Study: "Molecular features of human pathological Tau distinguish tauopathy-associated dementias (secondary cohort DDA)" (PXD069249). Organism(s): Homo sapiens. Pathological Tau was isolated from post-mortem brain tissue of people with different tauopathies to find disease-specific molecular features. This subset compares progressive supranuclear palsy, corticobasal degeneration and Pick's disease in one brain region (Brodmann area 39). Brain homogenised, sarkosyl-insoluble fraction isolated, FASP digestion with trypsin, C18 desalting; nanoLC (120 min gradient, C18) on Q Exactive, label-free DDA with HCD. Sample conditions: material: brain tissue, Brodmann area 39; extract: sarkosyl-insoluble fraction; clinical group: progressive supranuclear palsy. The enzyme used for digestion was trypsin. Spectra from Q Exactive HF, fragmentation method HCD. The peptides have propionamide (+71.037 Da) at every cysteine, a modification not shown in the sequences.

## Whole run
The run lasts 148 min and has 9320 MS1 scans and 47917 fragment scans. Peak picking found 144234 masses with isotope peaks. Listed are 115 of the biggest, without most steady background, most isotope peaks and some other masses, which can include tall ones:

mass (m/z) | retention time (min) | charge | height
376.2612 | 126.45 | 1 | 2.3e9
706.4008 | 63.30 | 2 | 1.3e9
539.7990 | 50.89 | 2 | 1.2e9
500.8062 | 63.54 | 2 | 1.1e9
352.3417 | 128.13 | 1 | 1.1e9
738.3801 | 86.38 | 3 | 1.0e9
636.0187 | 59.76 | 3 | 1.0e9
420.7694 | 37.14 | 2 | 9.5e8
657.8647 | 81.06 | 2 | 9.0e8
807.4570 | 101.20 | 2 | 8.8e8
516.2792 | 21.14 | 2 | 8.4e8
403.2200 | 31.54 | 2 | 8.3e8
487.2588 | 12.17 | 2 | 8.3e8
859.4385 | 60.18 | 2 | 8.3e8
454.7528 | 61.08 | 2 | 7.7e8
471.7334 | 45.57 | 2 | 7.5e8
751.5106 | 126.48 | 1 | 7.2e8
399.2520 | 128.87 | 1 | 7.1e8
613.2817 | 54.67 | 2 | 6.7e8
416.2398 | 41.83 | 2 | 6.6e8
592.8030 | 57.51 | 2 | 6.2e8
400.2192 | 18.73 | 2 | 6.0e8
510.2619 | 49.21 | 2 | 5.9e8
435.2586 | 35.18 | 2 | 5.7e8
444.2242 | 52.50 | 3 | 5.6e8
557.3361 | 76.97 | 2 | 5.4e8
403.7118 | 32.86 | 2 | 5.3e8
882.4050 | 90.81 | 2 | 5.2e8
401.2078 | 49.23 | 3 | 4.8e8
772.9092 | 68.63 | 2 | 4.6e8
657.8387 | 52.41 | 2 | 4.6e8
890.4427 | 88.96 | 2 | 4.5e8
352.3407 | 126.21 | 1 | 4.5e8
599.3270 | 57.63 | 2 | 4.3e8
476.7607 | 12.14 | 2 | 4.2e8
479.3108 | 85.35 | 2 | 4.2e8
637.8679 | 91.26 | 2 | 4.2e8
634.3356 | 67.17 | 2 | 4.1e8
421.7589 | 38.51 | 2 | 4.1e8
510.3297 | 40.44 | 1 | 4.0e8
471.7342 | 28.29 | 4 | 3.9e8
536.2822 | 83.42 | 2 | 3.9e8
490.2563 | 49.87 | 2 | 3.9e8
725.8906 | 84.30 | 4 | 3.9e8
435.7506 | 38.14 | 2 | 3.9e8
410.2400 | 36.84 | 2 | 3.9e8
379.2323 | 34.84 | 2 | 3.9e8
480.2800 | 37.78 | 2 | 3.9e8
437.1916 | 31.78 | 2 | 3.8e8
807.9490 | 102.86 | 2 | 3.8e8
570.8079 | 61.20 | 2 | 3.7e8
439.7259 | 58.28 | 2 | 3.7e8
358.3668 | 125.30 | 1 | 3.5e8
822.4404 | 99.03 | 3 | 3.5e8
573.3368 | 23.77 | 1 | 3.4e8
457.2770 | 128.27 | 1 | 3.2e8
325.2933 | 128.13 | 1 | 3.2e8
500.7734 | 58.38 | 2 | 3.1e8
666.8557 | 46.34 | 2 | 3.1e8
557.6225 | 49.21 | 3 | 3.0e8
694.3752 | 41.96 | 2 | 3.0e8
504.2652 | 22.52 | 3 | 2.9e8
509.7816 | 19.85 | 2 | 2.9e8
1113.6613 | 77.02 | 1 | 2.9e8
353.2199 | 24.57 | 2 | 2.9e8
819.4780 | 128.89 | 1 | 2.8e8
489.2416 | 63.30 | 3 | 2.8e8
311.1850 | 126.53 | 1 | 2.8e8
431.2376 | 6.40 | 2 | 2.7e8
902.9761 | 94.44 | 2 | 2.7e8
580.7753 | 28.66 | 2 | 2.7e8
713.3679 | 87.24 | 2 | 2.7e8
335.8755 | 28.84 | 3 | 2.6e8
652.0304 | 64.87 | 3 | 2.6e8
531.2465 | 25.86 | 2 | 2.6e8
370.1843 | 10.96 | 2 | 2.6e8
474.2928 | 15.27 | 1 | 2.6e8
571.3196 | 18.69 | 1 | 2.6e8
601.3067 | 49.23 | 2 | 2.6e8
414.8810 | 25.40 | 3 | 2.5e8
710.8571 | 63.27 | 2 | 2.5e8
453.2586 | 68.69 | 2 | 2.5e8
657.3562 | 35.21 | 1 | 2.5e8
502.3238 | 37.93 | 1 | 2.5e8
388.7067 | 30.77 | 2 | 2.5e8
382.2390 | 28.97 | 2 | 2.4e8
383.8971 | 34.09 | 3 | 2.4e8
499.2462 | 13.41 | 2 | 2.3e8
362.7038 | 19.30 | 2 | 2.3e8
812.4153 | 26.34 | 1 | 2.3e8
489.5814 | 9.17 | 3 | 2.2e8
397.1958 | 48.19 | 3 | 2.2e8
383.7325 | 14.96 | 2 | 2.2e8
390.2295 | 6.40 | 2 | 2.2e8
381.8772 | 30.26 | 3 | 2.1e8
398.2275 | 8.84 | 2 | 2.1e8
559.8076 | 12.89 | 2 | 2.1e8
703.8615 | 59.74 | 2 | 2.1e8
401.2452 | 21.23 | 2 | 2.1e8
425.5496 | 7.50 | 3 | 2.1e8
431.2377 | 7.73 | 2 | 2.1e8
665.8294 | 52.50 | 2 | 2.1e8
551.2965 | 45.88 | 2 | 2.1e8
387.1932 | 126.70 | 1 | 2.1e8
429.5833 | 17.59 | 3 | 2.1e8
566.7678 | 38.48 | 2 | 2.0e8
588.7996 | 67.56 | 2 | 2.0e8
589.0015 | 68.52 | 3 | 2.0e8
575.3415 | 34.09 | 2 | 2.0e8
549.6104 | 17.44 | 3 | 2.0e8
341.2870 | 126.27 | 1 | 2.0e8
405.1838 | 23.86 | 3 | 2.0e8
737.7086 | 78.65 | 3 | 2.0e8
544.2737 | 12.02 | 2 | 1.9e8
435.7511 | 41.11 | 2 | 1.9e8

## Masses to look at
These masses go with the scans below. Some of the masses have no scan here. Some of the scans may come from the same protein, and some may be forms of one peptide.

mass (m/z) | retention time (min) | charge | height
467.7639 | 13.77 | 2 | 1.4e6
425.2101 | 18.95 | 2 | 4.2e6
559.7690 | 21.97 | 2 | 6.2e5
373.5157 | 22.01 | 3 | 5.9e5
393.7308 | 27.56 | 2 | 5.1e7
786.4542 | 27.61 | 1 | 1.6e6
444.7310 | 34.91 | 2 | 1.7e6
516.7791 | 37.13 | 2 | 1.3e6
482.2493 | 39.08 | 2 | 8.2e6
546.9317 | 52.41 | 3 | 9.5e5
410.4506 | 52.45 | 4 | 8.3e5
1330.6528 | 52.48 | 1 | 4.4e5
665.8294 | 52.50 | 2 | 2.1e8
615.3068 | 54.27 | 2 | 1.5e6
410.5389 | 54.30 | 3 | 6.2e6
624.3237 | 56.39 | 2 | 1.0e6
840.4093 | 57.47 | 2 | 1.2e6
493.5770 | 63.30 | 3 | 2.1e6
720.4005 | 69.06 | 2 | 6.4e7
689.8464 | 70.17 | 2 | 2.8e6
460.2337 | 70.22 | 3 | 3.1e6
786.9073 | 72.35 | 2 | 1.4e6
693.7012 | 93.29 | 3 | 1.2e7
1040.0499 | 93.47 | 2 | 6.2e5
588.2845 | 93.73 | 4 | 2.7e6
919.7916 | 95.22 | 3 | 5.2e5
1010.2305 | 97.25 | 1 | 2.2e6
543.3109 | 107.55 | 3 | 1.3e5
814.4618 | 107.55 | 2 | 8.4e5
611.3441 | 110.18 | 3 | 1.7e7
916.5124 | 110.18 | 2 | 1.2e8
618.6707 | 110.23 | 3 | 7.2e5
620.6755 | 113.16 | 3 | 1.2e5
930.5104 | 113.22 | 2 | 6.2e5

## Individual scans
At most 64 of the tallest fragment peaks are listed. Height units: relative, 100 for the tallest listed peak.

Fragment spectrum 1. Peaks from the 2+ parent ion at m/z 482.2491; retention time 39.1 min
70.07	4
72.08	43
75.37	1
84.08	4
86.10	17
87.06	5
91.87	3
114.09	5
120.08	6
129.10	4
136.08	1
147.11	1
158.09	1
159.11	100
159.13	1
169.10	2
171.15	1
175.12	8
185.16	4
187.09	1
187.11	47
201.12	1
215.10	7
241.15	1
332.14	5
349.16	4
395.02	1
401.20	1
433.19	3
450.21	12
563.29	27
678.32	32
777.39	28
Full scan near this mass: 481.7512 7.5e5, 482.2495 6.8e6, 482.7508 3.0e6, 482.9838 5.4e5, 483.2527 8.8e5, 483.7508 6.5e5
Top candidate: SVVDLTCR
Confidence: 99%
From: Glyceraldehyde-3-phosphate dehydrogenase (GAPDH, P04406) (or a close relative)
Fragment assignments:
175.12  y1
349.16  y2
450.21  y3
563.29  y4
678.32  y5
777.39  y6
187.11  b2
401.20  b4
158.09  y1-17
332.14  y2-17
433.19  y3-17
169.10  b2-18
159.11  a2
215.10  VD internal
72.08  imm. V
86.10  imm. L/I

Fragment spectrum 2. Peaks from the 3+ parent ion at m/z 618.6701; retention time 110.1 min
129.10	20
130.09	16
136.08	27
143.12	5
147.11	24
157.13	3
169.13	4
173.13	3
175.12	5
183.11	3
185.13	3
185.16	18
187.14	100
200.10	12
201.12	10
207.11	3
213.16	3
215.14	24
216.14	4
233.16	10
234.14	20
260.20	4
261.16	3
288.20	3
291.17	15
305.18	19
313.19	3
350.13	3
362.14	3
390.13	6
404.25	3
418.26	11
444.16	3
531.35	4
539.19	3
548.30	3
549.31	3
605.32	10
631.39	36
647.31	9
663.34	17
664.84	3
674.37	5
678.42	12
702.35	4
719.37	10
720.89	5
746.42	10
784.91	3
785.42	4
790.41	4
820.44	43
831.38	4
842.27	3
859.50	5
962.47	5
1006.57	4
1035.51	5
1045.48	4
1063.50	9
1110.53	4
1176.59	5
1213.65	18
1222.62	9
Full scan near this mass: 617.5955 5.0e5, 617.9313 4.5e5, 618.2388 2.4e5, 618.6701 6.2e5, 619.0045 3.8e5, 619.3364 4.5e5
Top candidate: TLAQLNPESSLFIIASK with a sodium ion in place of a proton (+21.982 Da) (unlocalised)
Confidence: 90%
From: Glucose-6-phosphate isomerase (GPI, P06744)
Fragment assignments:
147.11  y1
234.14  y2
305.18  y3
418.26  y4
531.35  y5
678.42  y6
1213.65  y11
720.89  y13^2
784.91  y14^2
820.44  y15^2
215.14  b2
1063.50  b10
1176.59  b11
129.10  y1-18
130.09  y1-17
216.14  y2-18
201.12  y4-17^2
187.14  a2
1035.51  a10
157.13  LA-28 internal
185.13  LA internal
200.10  AQ internal
233.16  LF-28 internal
261.16  LF internal
313.19  LAQ internal
785.42  y14^2+i

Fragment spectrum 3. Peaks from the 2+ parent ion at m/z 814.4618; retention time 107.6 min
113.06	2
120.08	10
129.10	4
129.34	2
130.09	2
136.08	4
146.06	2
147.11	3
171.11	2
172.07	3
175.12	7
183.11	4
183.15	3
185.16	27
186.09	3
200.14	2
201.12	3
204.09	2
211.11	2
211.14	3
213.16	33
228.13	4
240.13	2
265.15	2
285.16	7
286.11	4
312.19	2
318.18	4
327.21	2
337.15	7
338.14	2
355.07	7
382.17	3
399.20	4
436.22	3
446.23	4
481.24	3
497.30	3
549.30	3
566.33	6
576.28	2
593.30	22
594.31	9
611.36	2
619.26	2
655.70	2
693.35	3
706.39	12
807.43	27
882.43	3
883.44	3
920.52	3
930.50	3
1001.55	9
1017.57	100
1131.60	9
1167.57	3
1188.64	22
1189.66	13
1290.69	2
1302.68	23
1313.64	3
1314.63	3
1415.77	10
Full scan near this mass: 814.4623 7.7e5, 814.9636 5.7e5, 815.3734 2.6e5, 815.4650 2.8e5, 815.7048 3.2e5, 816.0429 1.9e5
Top candidate: LVINGNPITIFQE[Methyl]R
Confidence: 90%
From: Glyceraldehyde-3-phosphate dehydrogenase (GAPDH, P04406)
Fragment assignments:
175.12  y1
318.18  y2
446.23  y3
593.30  y4
706.39  y5
807.43  y6
920.52  y7
1017.57  y8
1131.60  y9
1188.64  y10
1302.68  y11
1415.77  y12
213.16  b2
497.30  b5
611.36  b6
576.28  y4-17
185.16  a2
172.07  NG internal
183.15  PI-28 internal
200.14  IN-28 internal
211.14  PI internal
228.13  IN internal
285.16  ING internal
286.11  NGN internal
312.19  PIT internal
399.20  INGN internal
120.08  imm. F

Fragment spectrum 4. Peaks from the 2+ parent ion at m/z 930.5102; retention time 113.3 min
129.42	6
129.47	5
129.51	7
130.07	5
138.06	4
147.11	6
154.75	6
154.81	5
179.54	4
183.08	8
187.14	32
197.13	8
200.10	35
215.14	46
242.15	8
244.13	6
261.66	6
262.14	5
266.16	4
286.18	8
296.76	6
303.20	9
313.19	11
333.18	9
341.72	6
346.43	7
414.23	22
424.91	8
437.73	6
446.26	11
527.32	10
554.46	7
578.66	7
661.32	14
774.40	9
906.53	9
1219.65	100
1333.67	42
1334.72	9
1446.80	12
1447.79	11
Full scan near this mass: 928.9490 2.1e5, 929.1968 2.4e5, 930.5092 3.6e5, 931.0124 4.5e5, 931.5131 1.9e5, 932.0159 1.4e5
Against scan 2, this peptide measures about 6.02 Da heavier. Shared peaks include that scan's b2 and y1. Shifted by that mass: scan 2's y11 to 1219.65.
Top candidate: TLAQLNPESSLFIIAS[Formyl]K
Confidence: 90%
From: Glucose-6-phosphate isomerase (GPI, P06744)
Fragment assignments:
147.11  y1
262.14  y2
333.18  y3
446.26  y4
906.53  y8
1219.65  y11
215.14  b2
286.18  b3
414.23  b4
527.32  b5
244.13  y2-18
197.13  b2-18
187.14  a2
200.10  AQ internal
242.15  QL internal
313.19  LAQ internal
661.32  PESSLF internal

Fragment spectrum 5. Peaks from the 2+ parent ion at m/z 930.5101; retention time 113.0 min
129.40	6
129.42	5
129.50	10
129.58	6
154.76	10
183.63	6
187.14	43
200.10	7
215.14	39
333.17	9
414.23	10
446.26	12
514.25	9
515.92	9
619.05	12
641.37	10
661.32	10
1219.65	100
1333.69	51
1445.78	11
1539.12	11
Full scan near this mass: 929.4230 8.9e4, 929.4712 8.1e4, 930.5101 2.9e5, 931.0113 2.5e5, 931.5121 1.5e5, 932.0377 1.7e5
Top candidate: TLAQLNPESSLFIIAS[Formyl]K
Confidence: 40%
Other contenders: something unlisted (60%)
From: Glucose-6-phosphate isomerase (GPI, P06744), if the peptide is right
Fragment assignments:
333.17  y3
446.26  y4
1219.65  y11
1333.69  y12
215.14  b2
414.23  b4
641.37  b6
187.14  a2
200.10  AQ internal
514.25  PESSL internal
661.32  PESSLF internal

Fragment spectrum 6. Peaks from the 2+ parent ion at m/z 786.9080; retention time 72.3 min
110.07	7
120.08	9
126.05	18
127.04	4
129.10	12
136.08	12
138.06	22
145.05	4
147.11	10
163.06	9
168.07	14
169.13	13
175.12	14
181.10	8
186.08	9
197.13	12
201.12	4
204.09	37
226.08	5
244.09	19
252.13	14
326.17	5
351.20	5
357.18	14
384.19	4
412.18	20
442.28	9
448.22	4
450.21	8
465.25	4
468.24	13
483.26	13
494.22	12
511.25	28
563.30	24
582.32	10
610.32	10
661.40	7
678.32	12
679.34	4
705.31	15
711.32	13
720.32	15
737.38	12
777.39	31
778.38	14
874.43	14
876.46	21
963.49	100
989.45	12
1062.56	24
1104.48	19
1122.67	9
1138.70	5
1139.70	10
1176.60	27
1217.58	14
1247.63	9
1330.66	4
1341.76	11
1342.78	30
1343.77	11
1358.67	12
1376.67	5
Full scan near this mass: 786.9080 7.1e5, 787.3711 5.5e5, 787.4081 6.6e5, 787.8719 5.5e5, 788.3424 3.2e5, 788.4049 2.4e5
Compared with scan 1, the neutral mass is about 609.32 Da heavier. Recurring here: scan 1's y1, y3, y4, y5 and y6.
Top candidate: VPT[Formyl]ANVSVVDLTCR
Confidence: 90%
From: Glyceraldehyde-3-phosphate dehydrogenase (GAPDH, P04406)
Fragment assignments:
175.12  y1
450.21  y3
563.30  y4
678.32  y5
777.39  y6
876.46  y7
963.49  y8
1062.56  y9
1176.60  y10
1247.63  y11
1376.67  y12
737.38  y13^2
197.13  b2
326.17  b3
511.25  b5
610.32  b6
1358.67  y12-18
494.22  b5-17
679.34  b7-18
169.13  a2
483.26  a5
582.32  a6
778.38  p-17^2
412.18  PT[Formyl]AN internal

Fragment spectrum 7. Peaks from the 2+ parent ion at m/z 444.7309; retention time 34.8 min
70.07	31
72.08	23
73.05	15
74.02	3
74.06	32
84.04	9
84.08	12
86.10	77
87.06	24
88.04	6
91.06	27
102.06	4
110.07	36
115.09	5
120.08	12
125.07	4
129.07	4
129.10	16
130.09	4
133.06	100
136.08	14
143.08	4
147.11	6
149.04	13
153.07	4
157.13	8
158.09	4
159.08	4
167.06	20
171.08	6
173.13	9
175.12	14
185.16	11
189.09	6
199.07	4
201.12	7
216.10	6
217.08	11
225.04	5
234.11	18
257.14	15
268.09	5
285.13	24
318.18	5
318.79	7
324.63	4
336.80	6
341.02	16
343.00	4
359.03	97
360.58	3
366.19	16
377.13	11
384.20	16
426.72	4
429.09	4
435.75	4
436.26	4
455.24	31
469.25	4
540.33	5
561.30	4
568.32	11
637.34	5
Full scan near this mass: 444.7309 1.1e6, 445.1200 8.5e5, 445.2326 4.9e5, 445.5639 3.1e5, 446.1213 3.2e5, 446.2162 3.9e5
Top candidate: HFVALSTN
Confidence: 99%
From: Glucose-6-phosphate isomerase (GPI, P06744)
Fragment assignments:
133.06  y1
234.11  y2
285.13  b2
384.20  b3
455.24  b4
568.32  b5
216.10  y2-18
217.08  y2-17
366.19  b3-18
637.34  b6-18
257.14  a2
171.08  ST-18 internal
173.13  LS-28 internal
189.09  ST internal
201.12  LS internal
318.18  FVA internal
72.08  imm. V
74.06  imm. T
86.10  imm. L/I
87.06  imm. N
110.07  imm. H
120.08  imm. F

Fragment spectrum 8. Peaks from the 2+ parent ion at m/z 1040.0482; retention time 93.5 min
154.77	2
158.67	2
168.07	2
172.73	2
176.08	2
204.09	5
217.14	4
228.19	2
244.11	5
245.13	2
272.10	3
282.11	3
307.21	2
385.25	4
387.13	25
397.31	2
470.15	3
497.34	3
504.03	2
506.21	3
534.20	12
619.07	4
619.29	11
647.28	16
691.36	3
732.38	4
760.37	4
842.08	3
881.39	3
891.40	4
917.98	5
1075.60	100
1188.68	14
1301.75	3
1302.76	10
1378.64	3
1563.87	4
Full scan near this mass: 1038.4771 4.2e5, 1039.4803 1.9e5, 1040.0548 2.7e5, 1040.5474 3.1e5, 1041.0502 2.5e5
Top candidate: MIPCDFLIPVQTQHPIR
Confidence: 90%
From: Glucose-6-phosphate isomerase (GPI, P06744)
Fragment assignments:
385.25  y3
1075.60  y9
1188.68  y10
1301.75  y11
1563.87  y13
917.98  y15^2
245.13  b2
891.40  b7
217.14  a2
244.11  PC-28 internal
272.10  PC internal
387.13  PCD internal
534.20  PCDF internal
647.28  PCDFL internal
760.37  PCDFLI internal

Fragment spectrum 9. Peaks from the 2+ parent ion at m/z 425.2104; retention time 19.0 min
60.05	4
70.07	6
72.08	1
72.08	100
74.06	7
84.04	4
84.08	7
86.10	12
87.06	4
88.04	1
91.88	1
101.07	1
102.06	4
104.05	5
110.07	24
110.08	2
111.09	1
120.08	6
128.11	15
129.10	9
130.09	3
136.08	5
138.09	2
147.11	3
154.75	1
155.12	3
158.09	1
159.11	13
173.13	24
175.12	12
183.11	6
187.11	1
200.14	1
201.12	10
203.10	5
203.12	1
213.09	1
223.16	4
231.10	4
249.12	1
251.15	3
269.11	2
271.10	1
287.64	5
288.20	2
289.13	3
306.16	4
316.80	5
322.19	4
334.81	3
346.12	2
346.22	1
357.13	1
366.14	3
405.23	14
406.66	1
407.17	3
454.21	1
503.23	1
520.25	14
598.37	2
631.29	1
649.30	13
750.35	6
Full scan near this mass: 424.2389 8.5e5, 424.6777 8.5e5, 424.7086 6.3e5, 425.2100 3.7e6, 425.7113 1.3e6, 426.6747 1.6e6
Top candidate: VTEDVMR
Confidence: 99%
From: Glucose-6-phosphate isomerase (GPI, P06744)
Fragment assignments:
175.12  y1
306.16  y2
405.23  y3
520.25  y4
649.30  y5
750.35  y6
201.12  b2
158.09  y1-17
289.13  y2-17
503.23  y4-17
631.29  y5-18
183.11  b2-18
173.13  a2
203.10  TE-28 internal
213.09  TE-18 internal
231.10  TE internal
346.12  TED internal
72.08  imm. V
74.06  imm. T
84.04  imm. E-18
88.04  imm. D
102.06  imm. E
104.05  imm. M

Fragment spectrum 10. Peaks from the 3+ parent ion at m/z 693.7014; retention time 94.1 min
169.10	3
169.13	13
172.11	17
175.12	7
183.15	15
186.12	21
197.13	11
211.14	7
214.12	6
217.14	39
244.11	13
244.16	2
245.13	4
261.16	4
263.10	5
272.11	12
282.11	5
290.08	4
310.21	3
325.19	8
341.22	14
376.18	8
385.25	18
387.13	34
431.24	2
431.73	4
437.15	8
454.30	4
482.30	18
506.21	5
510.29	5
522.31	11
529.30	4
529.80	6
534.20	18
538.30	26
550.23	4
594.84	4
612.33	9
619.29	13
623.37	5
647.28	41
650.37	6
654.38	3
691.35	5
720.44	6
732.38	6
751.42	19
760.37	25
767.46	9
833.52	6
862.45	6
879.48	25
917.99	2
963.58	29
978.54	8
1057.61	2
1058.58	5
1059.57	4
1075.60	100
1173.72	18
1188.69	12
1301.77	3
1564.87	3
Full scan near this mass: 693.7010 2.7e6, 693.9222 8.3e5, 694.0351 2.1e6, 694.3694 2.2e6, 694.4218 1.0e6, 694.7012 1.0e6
Same neutral mass as scan 8, at another charge. Recurring here: scan 8's b2, y3, y9, y10, y11 and y15^2.
Top candidate: MIPCDFLIPVQTQHPIR
Confidence: 99%
From: Glucose-6-phosphate isomerase (GPI, P06744)
Fragment assignments:
175.12  y1
385.25  y3
522.31  y4
650.37  y5
751.42  y6
879.48  y7
978.54  y8
1075.60  y9
538.30  y9^2
1188.69  y10
594.84  y10^2
1301.77  y11
917.99  y15^2
612.33  y15^3
245.13  b2
862.45  y7-17
431.24  y7-18^2
431.73  y7-17^2
1058.58  y9-17
529.30  y9-18^2
217.14  a2
169.13  PV-28 internal
183.15  IP-28 internal
197.13  PV internal
211.14  IP internal
244.11  PC-28 internal
261.16  FL internal
263.10  DF internal
272.11  PC internal
290.08  CD internal
310.21  IPV internal
325.19  PVQ internal
376.18  DFL internal
387.13  PCD internal
437.15  CDF internal
534.20  PCDF internal
550.23  CDFL internal
647.28  PCDFL internal
691.35  PVQTQH internal
760.37  PCDFLI internal
Likely also present: NVPLPVIAELPPK, 2+, precursor 693.92. Ions: b2 214.12, y2 244.16, y3 341.22, y4 454.30, y6 654.38, y7 767.46, y9 963.58, y11 1173.72

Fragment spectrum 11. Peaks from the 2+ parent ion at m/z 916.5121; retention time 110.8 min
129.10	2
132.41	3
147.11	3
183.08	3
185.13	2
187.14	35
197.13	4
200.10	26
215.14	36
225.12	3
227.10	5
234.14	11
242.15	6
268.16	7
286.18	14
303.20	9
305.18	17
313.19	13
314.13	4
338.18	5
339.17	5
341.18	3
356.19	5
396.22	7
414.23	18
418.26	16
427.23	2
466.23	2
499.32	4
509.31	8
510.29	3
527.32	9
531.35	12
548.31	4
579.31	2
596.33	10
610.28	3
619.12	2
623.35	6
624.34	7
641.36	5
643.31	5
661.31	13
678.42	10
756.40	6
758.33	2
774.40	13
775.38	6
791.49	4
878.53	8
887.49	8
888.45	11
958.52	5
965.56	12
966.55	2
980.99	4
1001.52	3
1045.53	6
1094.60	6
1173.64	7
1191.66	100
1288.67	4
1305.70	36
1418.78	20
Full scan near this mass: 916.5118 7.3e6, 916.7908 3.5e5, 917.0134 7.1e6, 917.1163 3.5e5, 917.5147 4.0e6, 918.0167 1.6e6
Relative to scan 2, the neutral mass is about 21.98 Da lighter. Recurring here: that scan's b2, y1, y2, y3, y4, y5 and y6. Moved by the same mass: that scan's y11 to 1191.66.
Top candidate: TLAQLNPESSLFIIASK
Confidence: 99%
From: Glucose-6-phosphate isomerase (GPI, P06744)
Fragment assignments:
147.11  y1
234.14  y2
305.18  y3
418.26  y4
531.35  y5
678.42  y6
791.49  y7
878.53  y8
965.56  y9
1094.60  y10
1191.66  y11
596.33  y11^2
1305.70  y12
1418.78  y13
215.14  b2
286.18  b3
414.23  b4
527.32  b5
641.36  b6
129.10  y1-18
1173.64  y11-18
1288.67  y12-17
197.13  b2-18
268.16  b3-18
396.22  b4-18
509.31  b5-18
510.29  b5-17
623.35  b6-18
624.34  b6-17
187.14  a2
499.32  a5
185.13  LA internal
200.10  AQ internal
227.10  PE internal
242.15  QL internal
313.19  LAQ internal
314.13  PES internal
356.19  QLN internal
427.23  AQLN internal
661.31  PESSLF internal

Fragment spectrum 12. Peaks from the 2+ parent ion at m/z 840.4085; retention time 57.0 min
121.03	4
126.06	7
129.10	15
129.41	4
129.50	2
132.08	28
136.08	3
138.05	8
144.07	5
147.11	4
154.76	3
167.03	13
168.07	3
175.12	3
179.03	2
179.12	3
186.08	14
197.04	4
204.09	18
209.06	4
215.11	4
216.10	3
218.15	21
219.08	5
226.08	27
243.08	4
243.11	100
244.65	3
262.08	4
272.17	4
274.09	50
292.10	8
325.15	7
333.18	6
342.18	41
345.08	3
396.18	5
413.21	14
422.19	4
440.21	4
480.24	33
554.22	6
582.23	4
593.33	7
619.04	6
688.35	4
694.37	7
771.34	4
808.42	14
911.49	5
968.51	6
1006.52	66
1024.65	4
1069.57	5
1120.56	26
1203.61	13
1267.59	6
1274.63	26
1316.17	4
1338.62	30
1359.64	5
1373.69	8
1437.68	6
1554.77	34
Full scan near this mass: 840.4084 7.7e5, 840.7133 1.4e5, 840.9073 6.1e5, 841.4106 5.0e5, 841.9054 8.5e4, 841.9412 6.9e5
Top candidate: NQVAM[Oxidation]NPTNTIFDAK
Confidence: 99%
From: Heat shock-related 70 kDa protein 2 (HSPA2, P54652)
Fragment assignments:
147.11  y1
218.15  y2
333.18  y3
480.24  y4
593.33  y5
694.37  y6
808.42  y7
1006.52  y9
1120.56  y10
1267.59  y11
1338.62  y12
1437.68  y13
243.11  b2
342.18  b3
413.21  b4
771.34  b7
129.10  y1-18
1274.63  y12-64
226.08  b2-17
325.15  b3-17
396.18  b4-17
215.11  a2
219.08  AM[Oxidation] internal
262.08  M[Oxidation]N internal

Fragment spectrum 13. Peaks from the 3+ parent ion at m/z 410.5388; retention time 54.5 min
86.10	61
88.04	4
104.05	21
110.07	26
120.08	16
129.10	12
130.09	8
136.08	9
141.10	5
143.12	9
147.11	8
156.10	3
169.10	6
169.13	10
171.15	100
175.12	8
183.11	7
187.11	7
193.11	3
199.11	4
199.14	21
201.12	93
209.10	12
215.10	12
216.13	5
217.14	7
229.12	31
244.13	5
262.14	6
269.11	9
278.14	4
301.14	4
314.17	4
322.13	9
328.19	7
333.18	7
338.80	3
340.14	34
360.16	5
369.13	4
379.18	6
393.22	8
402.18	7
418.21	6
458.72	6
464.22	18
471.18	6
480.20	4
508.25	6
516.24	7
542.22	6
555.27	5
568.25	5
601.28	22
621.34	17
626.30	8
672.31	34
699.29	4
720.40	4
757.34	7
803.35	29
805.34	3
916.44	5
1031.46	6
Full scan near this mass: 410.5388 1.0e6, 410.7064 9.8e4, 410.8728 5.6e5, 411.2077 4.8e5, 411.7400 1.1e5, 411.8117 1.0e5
Top candidate: VVDLMAHMAS[Formyl]K
Confidence: 90%
From: Glyceraldehyde-3-phosphate dehydrogenase (GAPDH, P04406)
Fragment assignments:
147.11  y1
262.14  y2
333.18  y3
464.22  y4
601.28  y5
301.14  y5^2
672.31  y6
803.35  y7
402.18  y7^2
916.44  y8
458.72  y8^2
1031.46  y9
516.24  y9^2
199.14  b2
314.17  b3
129.10  y1-18
130.09  y1-17
244.13  y2-18
171.15  a2
187.11  VD-28 internal
201.12  DL-28 internal
209.10  AH internal
215.10  VD internal
229.12  DL internal
269.11  HM internal
328.19  VDL internal
340.14  MAH internal
360.16  DLM internal
471.18  MAHM internal
86.10  imm. L/I
88.04  imm. D
104.05  imm. M
110.07  imm. H

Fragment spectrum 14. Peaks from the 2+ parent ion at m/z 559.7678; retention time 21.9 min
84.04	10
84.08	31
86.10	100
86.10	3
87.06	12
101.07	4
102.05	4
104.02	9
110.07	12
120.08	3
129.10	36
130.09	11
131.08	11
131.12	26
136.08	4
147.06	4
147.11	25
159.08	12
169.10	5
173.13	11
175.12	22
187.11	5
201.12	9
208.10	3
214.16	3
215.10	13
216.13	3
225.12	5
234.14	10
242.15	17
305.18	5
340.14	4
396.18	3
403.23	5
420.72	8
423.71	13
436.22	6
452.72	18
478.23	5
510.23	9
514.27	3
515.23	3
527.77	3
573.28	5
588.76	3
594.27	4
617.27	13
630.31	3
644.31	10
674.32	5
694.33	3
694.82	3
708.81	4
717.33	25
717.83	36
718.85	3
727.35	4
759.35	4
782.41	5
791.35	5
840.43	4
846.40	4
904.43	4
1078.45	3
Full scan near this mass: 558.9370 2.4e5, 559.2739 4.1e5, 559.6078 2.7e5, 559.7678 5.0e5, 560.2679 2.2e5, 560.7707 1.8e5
Top candidate: VDLM[Oxidation]AHMASK
Confidence: 99%
From: Glyceraldehyde-3-phosphate dehydrogenase (GAPDH, P04406)
Fragment assignments:
147.11  y1
234.14  y2
305.18  y3
436.22  y4
573.28  y5
644.31  y6
791.35  y7
396.18  y7^2
904.43  y8
452.72  y8^2
510.23  y9^2
215.10  b2
129.10  y1-18
130.09  y1-17
216.13  y2-18
727.35  y7-64
420.72  y8-64^2
478.23  y9-64^2
187.11  a2
527.77  p-64^2
340.14  AHM internal
84.08  imm. K-17
86.10  imm. L/I
110.07  imm. H

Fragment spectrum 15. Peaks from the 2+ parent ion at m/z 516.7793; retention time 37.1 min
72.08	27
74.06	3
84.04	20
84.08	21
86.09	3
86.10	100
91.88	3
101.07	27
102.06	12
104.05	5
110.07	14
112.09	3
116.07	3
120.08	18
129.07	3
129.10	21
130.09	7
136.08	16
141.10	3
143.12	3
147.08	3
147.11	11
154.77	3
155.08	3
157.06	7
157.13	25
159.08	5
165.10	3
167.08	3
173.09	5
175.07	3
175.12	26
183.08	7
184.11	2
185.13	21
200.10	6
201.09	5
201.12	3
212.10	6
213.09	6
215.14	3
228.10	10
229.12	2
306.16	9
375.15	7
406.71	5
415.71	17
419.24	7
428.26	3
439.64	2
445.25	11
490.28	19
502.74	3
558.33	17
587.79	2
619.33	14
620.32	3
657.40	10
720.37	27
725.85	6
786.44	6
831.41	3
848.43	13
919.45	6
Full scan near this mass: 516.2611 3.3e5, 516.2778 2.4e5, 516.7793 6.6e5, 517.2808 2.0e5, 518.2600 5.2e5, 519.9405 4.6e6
Top candidate: LAQTEALMR
Confidence: 99%
From: Glucose-6-phosphate isomerase (GPI, P06744)
Fragment assignments:
175.12  y1
306.16  y2
419.24  y3
490.28  y4
619.33  y5
720.37  y6
848.43  y7
919.45  y8
185.13  b2
831.41  y7-17
415.71  y7-18^2
157.13  a2
173.09  EA-28 internal
183.08  EA-18 internal
200.10  AQ internal
201.09  EA internal
74.06  imm. T
84.04  imm. E-18
86.10  imm. L/I
101.07  imm. Q
102.06  imm. E
104.05  imm. M
112.09  imm. R-17

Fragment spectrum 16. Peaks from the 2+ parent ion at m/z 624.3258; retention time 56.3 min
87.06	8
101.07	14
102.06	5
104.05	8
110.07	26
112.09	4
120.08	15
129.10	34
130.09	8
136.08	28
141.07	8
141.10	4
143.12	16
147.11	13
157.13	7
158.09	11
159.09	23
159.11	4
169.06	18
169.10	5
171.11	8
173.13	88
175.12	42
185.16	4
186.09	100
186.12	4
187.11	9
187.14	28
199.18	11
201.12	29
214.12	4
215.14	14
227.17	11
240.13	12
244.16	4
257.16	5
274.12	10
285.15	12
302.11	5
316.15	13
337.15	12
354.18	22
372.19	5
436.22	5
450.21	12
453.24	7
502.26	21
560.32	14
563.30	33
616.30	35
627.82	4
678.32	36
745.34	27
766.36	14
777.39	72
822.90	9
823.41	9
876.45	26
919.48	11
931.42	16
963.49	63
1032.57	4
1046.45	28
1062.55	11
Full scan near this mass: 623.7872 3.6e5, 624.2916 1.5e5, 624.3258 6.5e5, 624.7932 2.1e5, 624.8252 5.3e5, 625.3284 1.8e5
Compared with scan 1, this peptide measures about 284.15 Da heavier. Recurring here: that scan's y1, y3, y4, y5 and y6.
Top candidate: ANVSVVDLTCR
Confidence: 99%
From: Glyceraldehyde-3-phosphate dehydrogenase (GAPDH, P04406)
Fragment assignments:
175.12  y1
450.21  y3
563.30  y4
678.32  y5
777.39  y6
876.45  y7
963.49  y8
1062.55  y9
186.09  b2
285.15  b3
372.19  b4
169.06  b2-17
354.18  b4-18
453.24  b5-18
158.09  a2
257.16  a3
159.11  VS-28 internal
169.10  VS-18 internal
186.12  NV-28 internal
187.11  VS internal
187.14  LT-28 internal
214.12  NV internal
215.14  LT internal
87.06  imm. N
112.09  imm. R-17

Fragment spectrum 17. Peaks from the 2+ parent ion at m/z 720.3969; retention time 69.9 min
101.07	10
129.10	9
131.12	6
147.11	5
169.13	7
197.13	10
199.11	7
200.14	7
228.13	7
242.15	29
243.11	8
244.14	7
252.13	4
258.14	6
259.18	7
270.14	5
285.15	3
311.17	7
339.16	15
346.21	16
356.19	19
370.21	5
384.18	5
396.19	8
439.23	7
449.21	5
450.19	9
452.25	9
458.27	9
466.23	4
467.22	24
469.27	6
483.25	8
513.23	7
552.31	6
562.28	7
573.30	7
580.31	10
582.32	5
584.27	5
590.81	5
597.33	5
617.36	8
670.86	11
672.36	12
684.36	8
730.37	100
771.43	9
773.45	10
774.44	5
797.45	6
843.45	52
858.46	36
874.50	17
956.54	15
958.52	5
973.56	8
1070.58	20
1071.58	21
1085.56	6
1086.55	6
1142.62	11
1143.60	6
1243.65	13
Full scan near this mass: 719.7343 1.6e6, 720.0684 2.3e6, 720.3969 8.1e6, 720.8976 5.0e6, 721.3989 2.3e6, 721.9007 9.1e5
Top candidate: GALQNIIPAS[Formyl]TGAAK
Confidence: 65%
Other contenders: GALQNIIPAST[Formyl]GAAK (20%)
These differ only in where the modification sits.
From: Glyceraldehyde-3-phosphate dehydrogenase (GAPDH, P04406)
Fragment assignments under the best match:
147.11  y1
346.21  y4
562.28  y6
730.37  y8
843.45  y9
956.54  y10
1070.58  y11
242.15  b3
370.21  b4
597.33  b6
129.10  y1-18
200.14  y2-18
590.81  y12-18^2
467.22  b5-17
580.31  b6-17
101.07  a2
228.13  NI internal
243.11  QN internal
356.19  LQN internal
469.27  LQNI internal
513.23  PAS[Formyl]TGA internal

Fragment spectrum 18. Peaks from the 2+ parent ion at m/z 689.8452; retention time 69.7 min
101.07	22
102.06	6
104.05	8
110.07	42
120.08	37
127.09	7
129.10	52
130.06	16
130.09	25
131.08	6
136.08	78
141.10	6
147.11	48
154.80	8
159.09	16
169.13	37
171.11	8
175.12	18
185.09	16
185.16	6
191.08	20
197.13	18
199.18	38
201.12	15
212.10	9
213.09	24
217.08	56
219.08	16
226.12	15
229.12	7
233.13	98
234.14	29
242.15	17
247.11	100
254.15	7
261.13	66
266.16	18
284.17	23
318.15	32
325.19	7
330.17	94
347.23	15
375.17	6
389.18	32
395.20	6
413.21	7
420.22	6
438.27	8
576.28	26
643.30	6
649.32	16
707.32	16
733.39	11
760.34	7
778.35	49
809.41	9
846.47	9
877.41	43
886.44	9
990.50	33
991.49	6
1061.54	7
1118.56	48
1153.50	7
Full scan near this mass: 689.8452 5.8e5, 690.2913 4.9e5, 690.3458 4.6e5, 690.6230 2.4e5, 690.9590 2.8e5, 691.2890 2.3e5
Top candidate: M[Oxidation]LGALVAMYEHK
Confidence: 99%
From: Glucose-6-phosphate isomerase (GPI, P06744)
Fragment assignments:
147.11  y1
284.17  y2
413.21  y3
576.28  y4
707.32  y5
778.35  y6
877.41  y7
990.50  y8
1061.54  y9
1118.56  y10
261.13  b2
318.15  b3
389.18  b4
129.10  y1-18
130.09  y1-17
266.16  y2-18
395.20  y3-18
760.34  y6-18
197.13  b2-64
254.15  b3-64
325.19  b4-64
438.27  b5-64
233.13  a2
171.11  LG internal
242.15  LGA internal
102.06  imm. E
104.05  imm. M
110.07  imm. H
136.08  imm. Y

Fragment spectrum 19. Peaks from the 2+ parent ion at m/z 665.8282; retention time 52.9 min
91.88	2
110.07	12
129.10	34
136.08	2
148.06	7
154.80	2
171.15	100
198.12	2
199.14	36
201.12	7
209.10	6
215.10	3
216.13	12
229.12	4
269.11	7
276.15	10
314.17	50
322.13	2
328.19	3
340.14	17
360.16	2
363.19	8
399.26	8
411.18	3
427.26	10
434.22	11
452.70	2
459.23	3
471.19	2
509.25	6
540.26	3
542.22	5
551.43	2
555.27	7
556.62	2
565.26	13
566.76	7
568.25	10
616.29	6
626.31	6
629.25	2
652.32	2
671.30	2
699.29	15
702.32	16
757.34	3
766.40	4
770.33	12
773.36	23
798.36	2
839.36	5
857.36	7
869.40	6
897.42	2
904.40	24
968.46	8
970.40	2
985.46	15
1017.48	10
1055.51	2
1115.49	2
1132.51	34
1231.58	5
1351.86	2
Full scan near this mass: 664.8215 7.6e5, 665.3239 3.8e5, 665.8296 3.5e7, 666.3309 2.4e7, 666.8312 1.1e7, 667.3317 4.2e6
Against scan 13, this peptide measures about 101.05 Da heavier. Recurring here: that scan's b2 and b3. Shifted by that mass: that scan's y2 to 363.19 (y3 here), y3 to 434.22 (y4 here), y4 to 565.26 (y5 here), y5 to 702.32 (y6 here), y6 to 773.36 (y7 here).
Top candidate: VVDLMAHMASKE
Confidence: 99%
From: Glyceraldehyde-3-phosphate dehydrogenase (GAPDH, P04406)
Fragment assignments:
148.06  y1
276.15  y2
363.19  y3
434.22  y4
565.26  y5
702.32  y6
773.36  y7
904.40  y8
452.70  y8^2
1017.48  y9
509.25  y9^2
1132.51  y10
566.76  y10^2
1231.58  y11
616.29  y11^2
199.14  b2
314.17  b3
427.26  b4
766.40  b7
897.42  b8
968.46  b9
1055.51  b10
1115.49  y10-17
171.15  a2
399.26  a4
198.12  SK-18 internal
201.12  DL-28 internal
209.10  AH internal
215.10  VD internal
216.13  SK internal
229.12  DL internal
269.11  HM internal
328.19  VDL internal
340.14  MAH internal
360.16  DLM internal
411.18  AHMA internal
459.23  VDLM internal
110.07  imm. H

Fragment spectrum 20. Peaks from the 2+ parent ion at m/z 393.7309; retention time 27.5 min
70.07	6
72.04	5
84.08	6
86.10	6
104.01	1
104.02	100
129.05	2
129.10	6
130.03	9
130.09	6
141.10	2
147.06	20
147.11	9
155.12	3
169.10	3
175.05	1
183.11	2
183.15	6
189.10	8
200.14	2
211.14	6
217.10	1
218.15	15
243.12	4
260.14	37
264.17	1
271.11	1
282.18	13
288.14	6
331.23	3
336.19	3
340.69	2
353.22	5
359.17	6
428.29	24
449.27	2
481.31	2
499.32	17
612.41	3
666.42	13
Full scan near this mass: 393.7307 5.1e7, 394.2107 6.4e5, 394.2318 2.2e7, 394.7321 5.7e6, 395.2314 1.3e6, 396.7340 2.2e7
Top candidate: CLAPLAK
Confidence: 99%
From: Glyceraldehyde-3-phosphate dehydrogenase (GAPDH, P04406) (or a close relative)
Fragment assignments:
147.11  y1
218.15  y2
331.23  y3
428.29  y4
499.32  y5
612.41  y6
288.14  b2
359.17  b3
129.10  y1-18
130.09  y1-17
200.14  y2-18
147.06  a1
260.14  a2
141.10  AP-28 internal
169.10  AP internal
183.15  PL-28 internal
211.14  PL internal
282.18  LAP internal
353.22  APLA internal
70.07  imm. P
84.08  imm. K-17
86.10  imm. L/I

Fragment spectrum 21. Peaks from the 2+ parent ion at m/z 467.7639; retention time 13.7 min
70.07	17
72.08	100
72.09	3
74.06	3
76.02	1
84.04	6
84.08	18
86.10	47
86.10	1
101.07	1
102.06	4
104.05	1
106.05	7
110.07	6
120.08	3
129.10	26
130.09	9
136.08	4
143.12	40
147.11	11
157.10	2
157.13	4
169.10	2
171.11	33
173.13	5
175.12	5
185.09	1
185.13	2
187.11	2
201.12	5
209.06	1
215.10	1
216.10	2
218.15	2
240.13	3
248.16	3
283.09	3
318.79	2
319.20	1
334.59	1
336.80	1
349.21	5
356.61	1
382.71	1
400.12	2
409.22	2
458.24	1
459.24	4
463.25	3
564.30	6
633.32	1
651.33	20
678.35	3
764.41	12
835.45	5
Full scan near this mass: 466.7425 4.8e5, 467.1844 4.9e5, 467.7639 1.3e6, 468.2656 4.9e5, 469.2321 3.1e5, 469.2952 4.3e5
Top candidate: VALSTNTTK
Confidence: 99%
From: Glucose-6-phosphate isomerase (GPI, P06744)
Fragment assignments:
147.11  y1
248.16  y2
349.21  y3
463.25  y4
564.30  y5
651.33  y6
764.41  y7
382.71  y7^2
835.45  y8
171.11  b2
129.10  y1-18
130.09  y1-17
633.32  y6-18
409.22  y8-18^2
143.12  a2
157.13  AL-28 internal
173.13  LS-28 internal
185.13  AL internal
201.12  LS internal
216.10  TN internal
72.08  imm. V
74.06  imm. T
84.08  imm. K-17
86.10  imm. L/I

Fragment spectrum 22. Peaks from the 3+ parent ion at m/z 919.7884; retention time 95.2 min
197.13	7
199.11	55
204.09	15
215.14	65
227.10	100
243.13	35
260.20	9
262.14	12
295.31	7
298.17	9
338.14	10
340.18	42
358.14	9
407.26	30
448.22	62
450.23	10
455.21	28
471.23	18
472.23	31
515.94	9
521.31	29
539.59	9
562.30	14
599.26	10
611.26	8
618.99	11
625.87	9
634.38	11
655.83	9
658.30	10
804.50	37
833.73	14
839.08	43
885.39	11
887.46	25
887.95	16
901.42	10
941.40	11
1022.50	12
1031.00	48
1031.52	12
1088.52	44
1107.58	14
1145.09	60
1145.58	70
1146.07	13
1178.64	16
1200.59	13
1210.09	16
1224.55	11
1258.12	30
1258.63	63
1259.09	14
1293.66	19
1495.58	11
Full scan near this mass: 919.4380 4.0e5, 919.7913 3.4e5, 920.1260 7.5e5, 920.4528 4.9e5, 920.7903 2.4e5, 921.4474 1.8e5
Top candidate: IEPELDGSAQVTSHDASTN[Deamidated]GLINFIK
Confidence: 85%
Other contenders: something unlisted (15%)
From: Glucose-6-phosphate isomerase (GPI, P06744)
Fragment assignments:
260.20  y2
407.26  y3
521.31  y4
634.38  y5
804.50  y7
1178.64  y11
1293.66  y12
1031.00  y20^2
1088.52  y21^2
1258.12  y24^2
839.08  y24^3
243.13  b2
340.18  b3
1022.50  y20-17^2
1200.59  y23-18^2
215.14  a2
455.21  PELD internal
599.26  PELDGS internal
1258.63  y24^2+i

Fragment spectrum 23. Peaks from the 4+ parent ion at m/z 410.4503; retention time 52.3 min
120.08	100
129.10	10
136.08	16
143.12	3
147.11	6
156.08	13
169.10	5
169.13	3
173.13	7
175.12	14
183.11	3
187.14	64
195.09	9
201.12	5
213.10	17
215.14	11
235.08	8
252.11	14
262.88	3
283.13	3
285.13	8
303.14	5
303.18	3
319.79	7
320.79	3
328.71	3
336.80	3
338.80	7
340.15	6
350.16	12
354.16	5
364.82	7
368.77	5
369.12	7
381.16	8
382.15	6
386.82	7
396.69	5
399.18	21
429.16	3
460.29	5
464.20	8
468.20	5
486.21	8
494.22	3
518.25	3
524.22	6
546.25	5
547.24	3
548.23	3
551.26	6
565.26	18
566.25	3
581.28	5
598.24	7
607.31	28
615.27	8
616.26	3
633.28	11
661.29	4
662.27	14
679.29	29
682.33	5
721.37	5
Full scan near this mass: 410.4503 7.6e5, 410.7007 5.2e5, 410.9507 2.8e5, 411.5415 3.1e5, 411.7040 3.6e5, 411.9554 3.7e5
Top candidate: FNHFSLTLNTNHGH
Confidence: 99%
From: Glucose-6-phosphate isomerase (GPI, P06744)
Fragment assignments:
156.08  y1
213.10  y2
350.16  y3
464.20  y4
283.13  y5^2
679.29  y6
340.15  y6^2
396.69  y7^2
399.18  b3
546.25  b4
633.28  b5
195.09  y2-18
547.24  y5-18
548.23  y5-17
662.27  y6-17
381.16  b3-18
382.15  b3-17
615.27  b5-18
616.26  b5-17
518.25  a4
173.13  SL-28 internal
183.11  SL-18 internal
187.14  LT-28 internal
201.12  SL internal
215.14  LT internal
252.11  NH internal
285.13  HF internal
486.21  NHFS internal
120.08  imm. F

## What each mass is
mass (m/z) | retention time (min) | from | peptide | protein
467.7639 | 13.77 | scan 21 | VALSTNTTK | GPI
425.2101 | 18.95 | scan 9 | VTEDVMR | GPI
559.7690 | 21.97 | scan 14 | VDLM[Oxidation]AHMASK | GAPDH
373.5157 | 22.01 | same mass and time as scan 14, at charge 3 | VDLM[Oxidation]AHMASK | GAPDH
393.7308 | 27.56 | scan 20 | CLAPLAK | GAPDH (or a close relative)
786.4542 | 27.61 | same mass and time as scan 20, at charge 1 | CLAPLAK | GAPDH (or a close relative)
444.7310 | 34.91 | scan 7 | HFVALSTN | GPI
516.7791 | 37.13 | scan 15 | LAQTEALMR | GPI
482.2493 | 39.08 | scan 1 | SVVDLTCR | GAPDH (or a close relative)
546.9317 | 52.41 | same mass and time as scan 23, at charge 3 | FNHFSLTLNTNHGH | GPI
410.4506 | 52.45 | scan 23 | FNHFSLTLNTNHGH | GPI
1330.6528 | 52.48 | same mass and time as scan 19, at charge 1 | VVDLMAHMASKE | GAPDH
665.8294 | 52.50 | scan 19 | VVDLMAHMASKE | GAPDH
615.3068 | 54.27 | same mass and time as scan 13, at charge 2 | VVDLMAHMAS[Formyl]K | GAPDH
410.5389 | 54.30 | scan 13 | VVDLMAHMAS[Formyl]K | GAPDH
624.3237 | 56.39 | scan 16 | ANVSVVDLTCR | GAPDH
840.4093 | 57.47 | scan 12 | NQVAM[Oxidation]NPTNTIFDAK | HSPA2
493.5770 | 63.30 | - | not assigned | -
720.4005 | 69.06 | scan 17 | GALQNIIPAS[Formyl]TGAAK (site uncertain) | GAPDH
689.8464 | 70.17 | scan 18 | M[Oxidation]LGALVAMYEHK | GPI
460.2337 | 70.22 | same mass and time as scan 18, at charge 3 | M[Oxidation]LGALVAMYEHK | GPI
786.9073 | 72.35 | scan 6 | VPT[Formyl]ANVSVVDLTCR | GAPDH
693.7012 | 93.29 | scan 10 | MIPCDFLIPVQTQHPIR | GPI
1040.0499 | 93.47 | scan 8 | MIPCDFLIPVQTQHPIR | GPI
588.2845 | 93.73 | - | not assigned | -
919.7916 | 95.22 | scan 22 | IEPELDGSAQVTSHDASTN[Deamidated]GLINFIK | GPI
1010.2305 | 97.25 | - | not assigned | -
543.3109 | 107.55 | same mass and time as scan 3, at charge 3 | LVINGNPITIFQE[Methyl]R | GAPDH
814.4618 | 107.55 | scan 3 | LVINGNPITIFQE[Methyl]R | GAPDH
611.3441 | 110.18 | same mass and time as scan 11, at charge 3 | TLAQLNPESSLFIIASK | GPI
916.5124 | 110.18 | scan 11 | TLAQLNPESSLFIIASK | GPI
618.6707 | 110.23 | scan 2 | TLAQLNPESSLFIIASK with a sodium ion in place of a proton (+21.982 Da); the site is not settled | GPI
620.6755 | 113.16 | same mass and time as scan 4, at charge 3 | TLAQLNPESSLFIIAS[Formyl]K | GPI
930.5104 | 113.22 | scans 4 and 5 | TLAQLNPESSLFIIAS[Formyl]K | GPI

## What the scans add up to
- Scans 1, 3, 6, 13, 14, 16, 17, 19 and 20: 9 peptides of Glyceraldehyde-3-phosphate dehydrogenase (GAPDH, P04406). These scans cover residues 67-80, 156-162, 201-215, 235-248 and 324-335 of its 335 residues. 2 of the peptides could also come from a close relative.
- Scans 2, 4, 7, 8, 9, 10, 11, 15, 18, 21, 22 and 23: 9 peptides of Glucose-6-phosphate isomerase (GPI, P06744). These scans cover residues 37-50, 60-66, 195-211, 242-252, 401-417, 430-438, 486-497 and 525-550 of its 558 residues. Scan 5 may belong here too.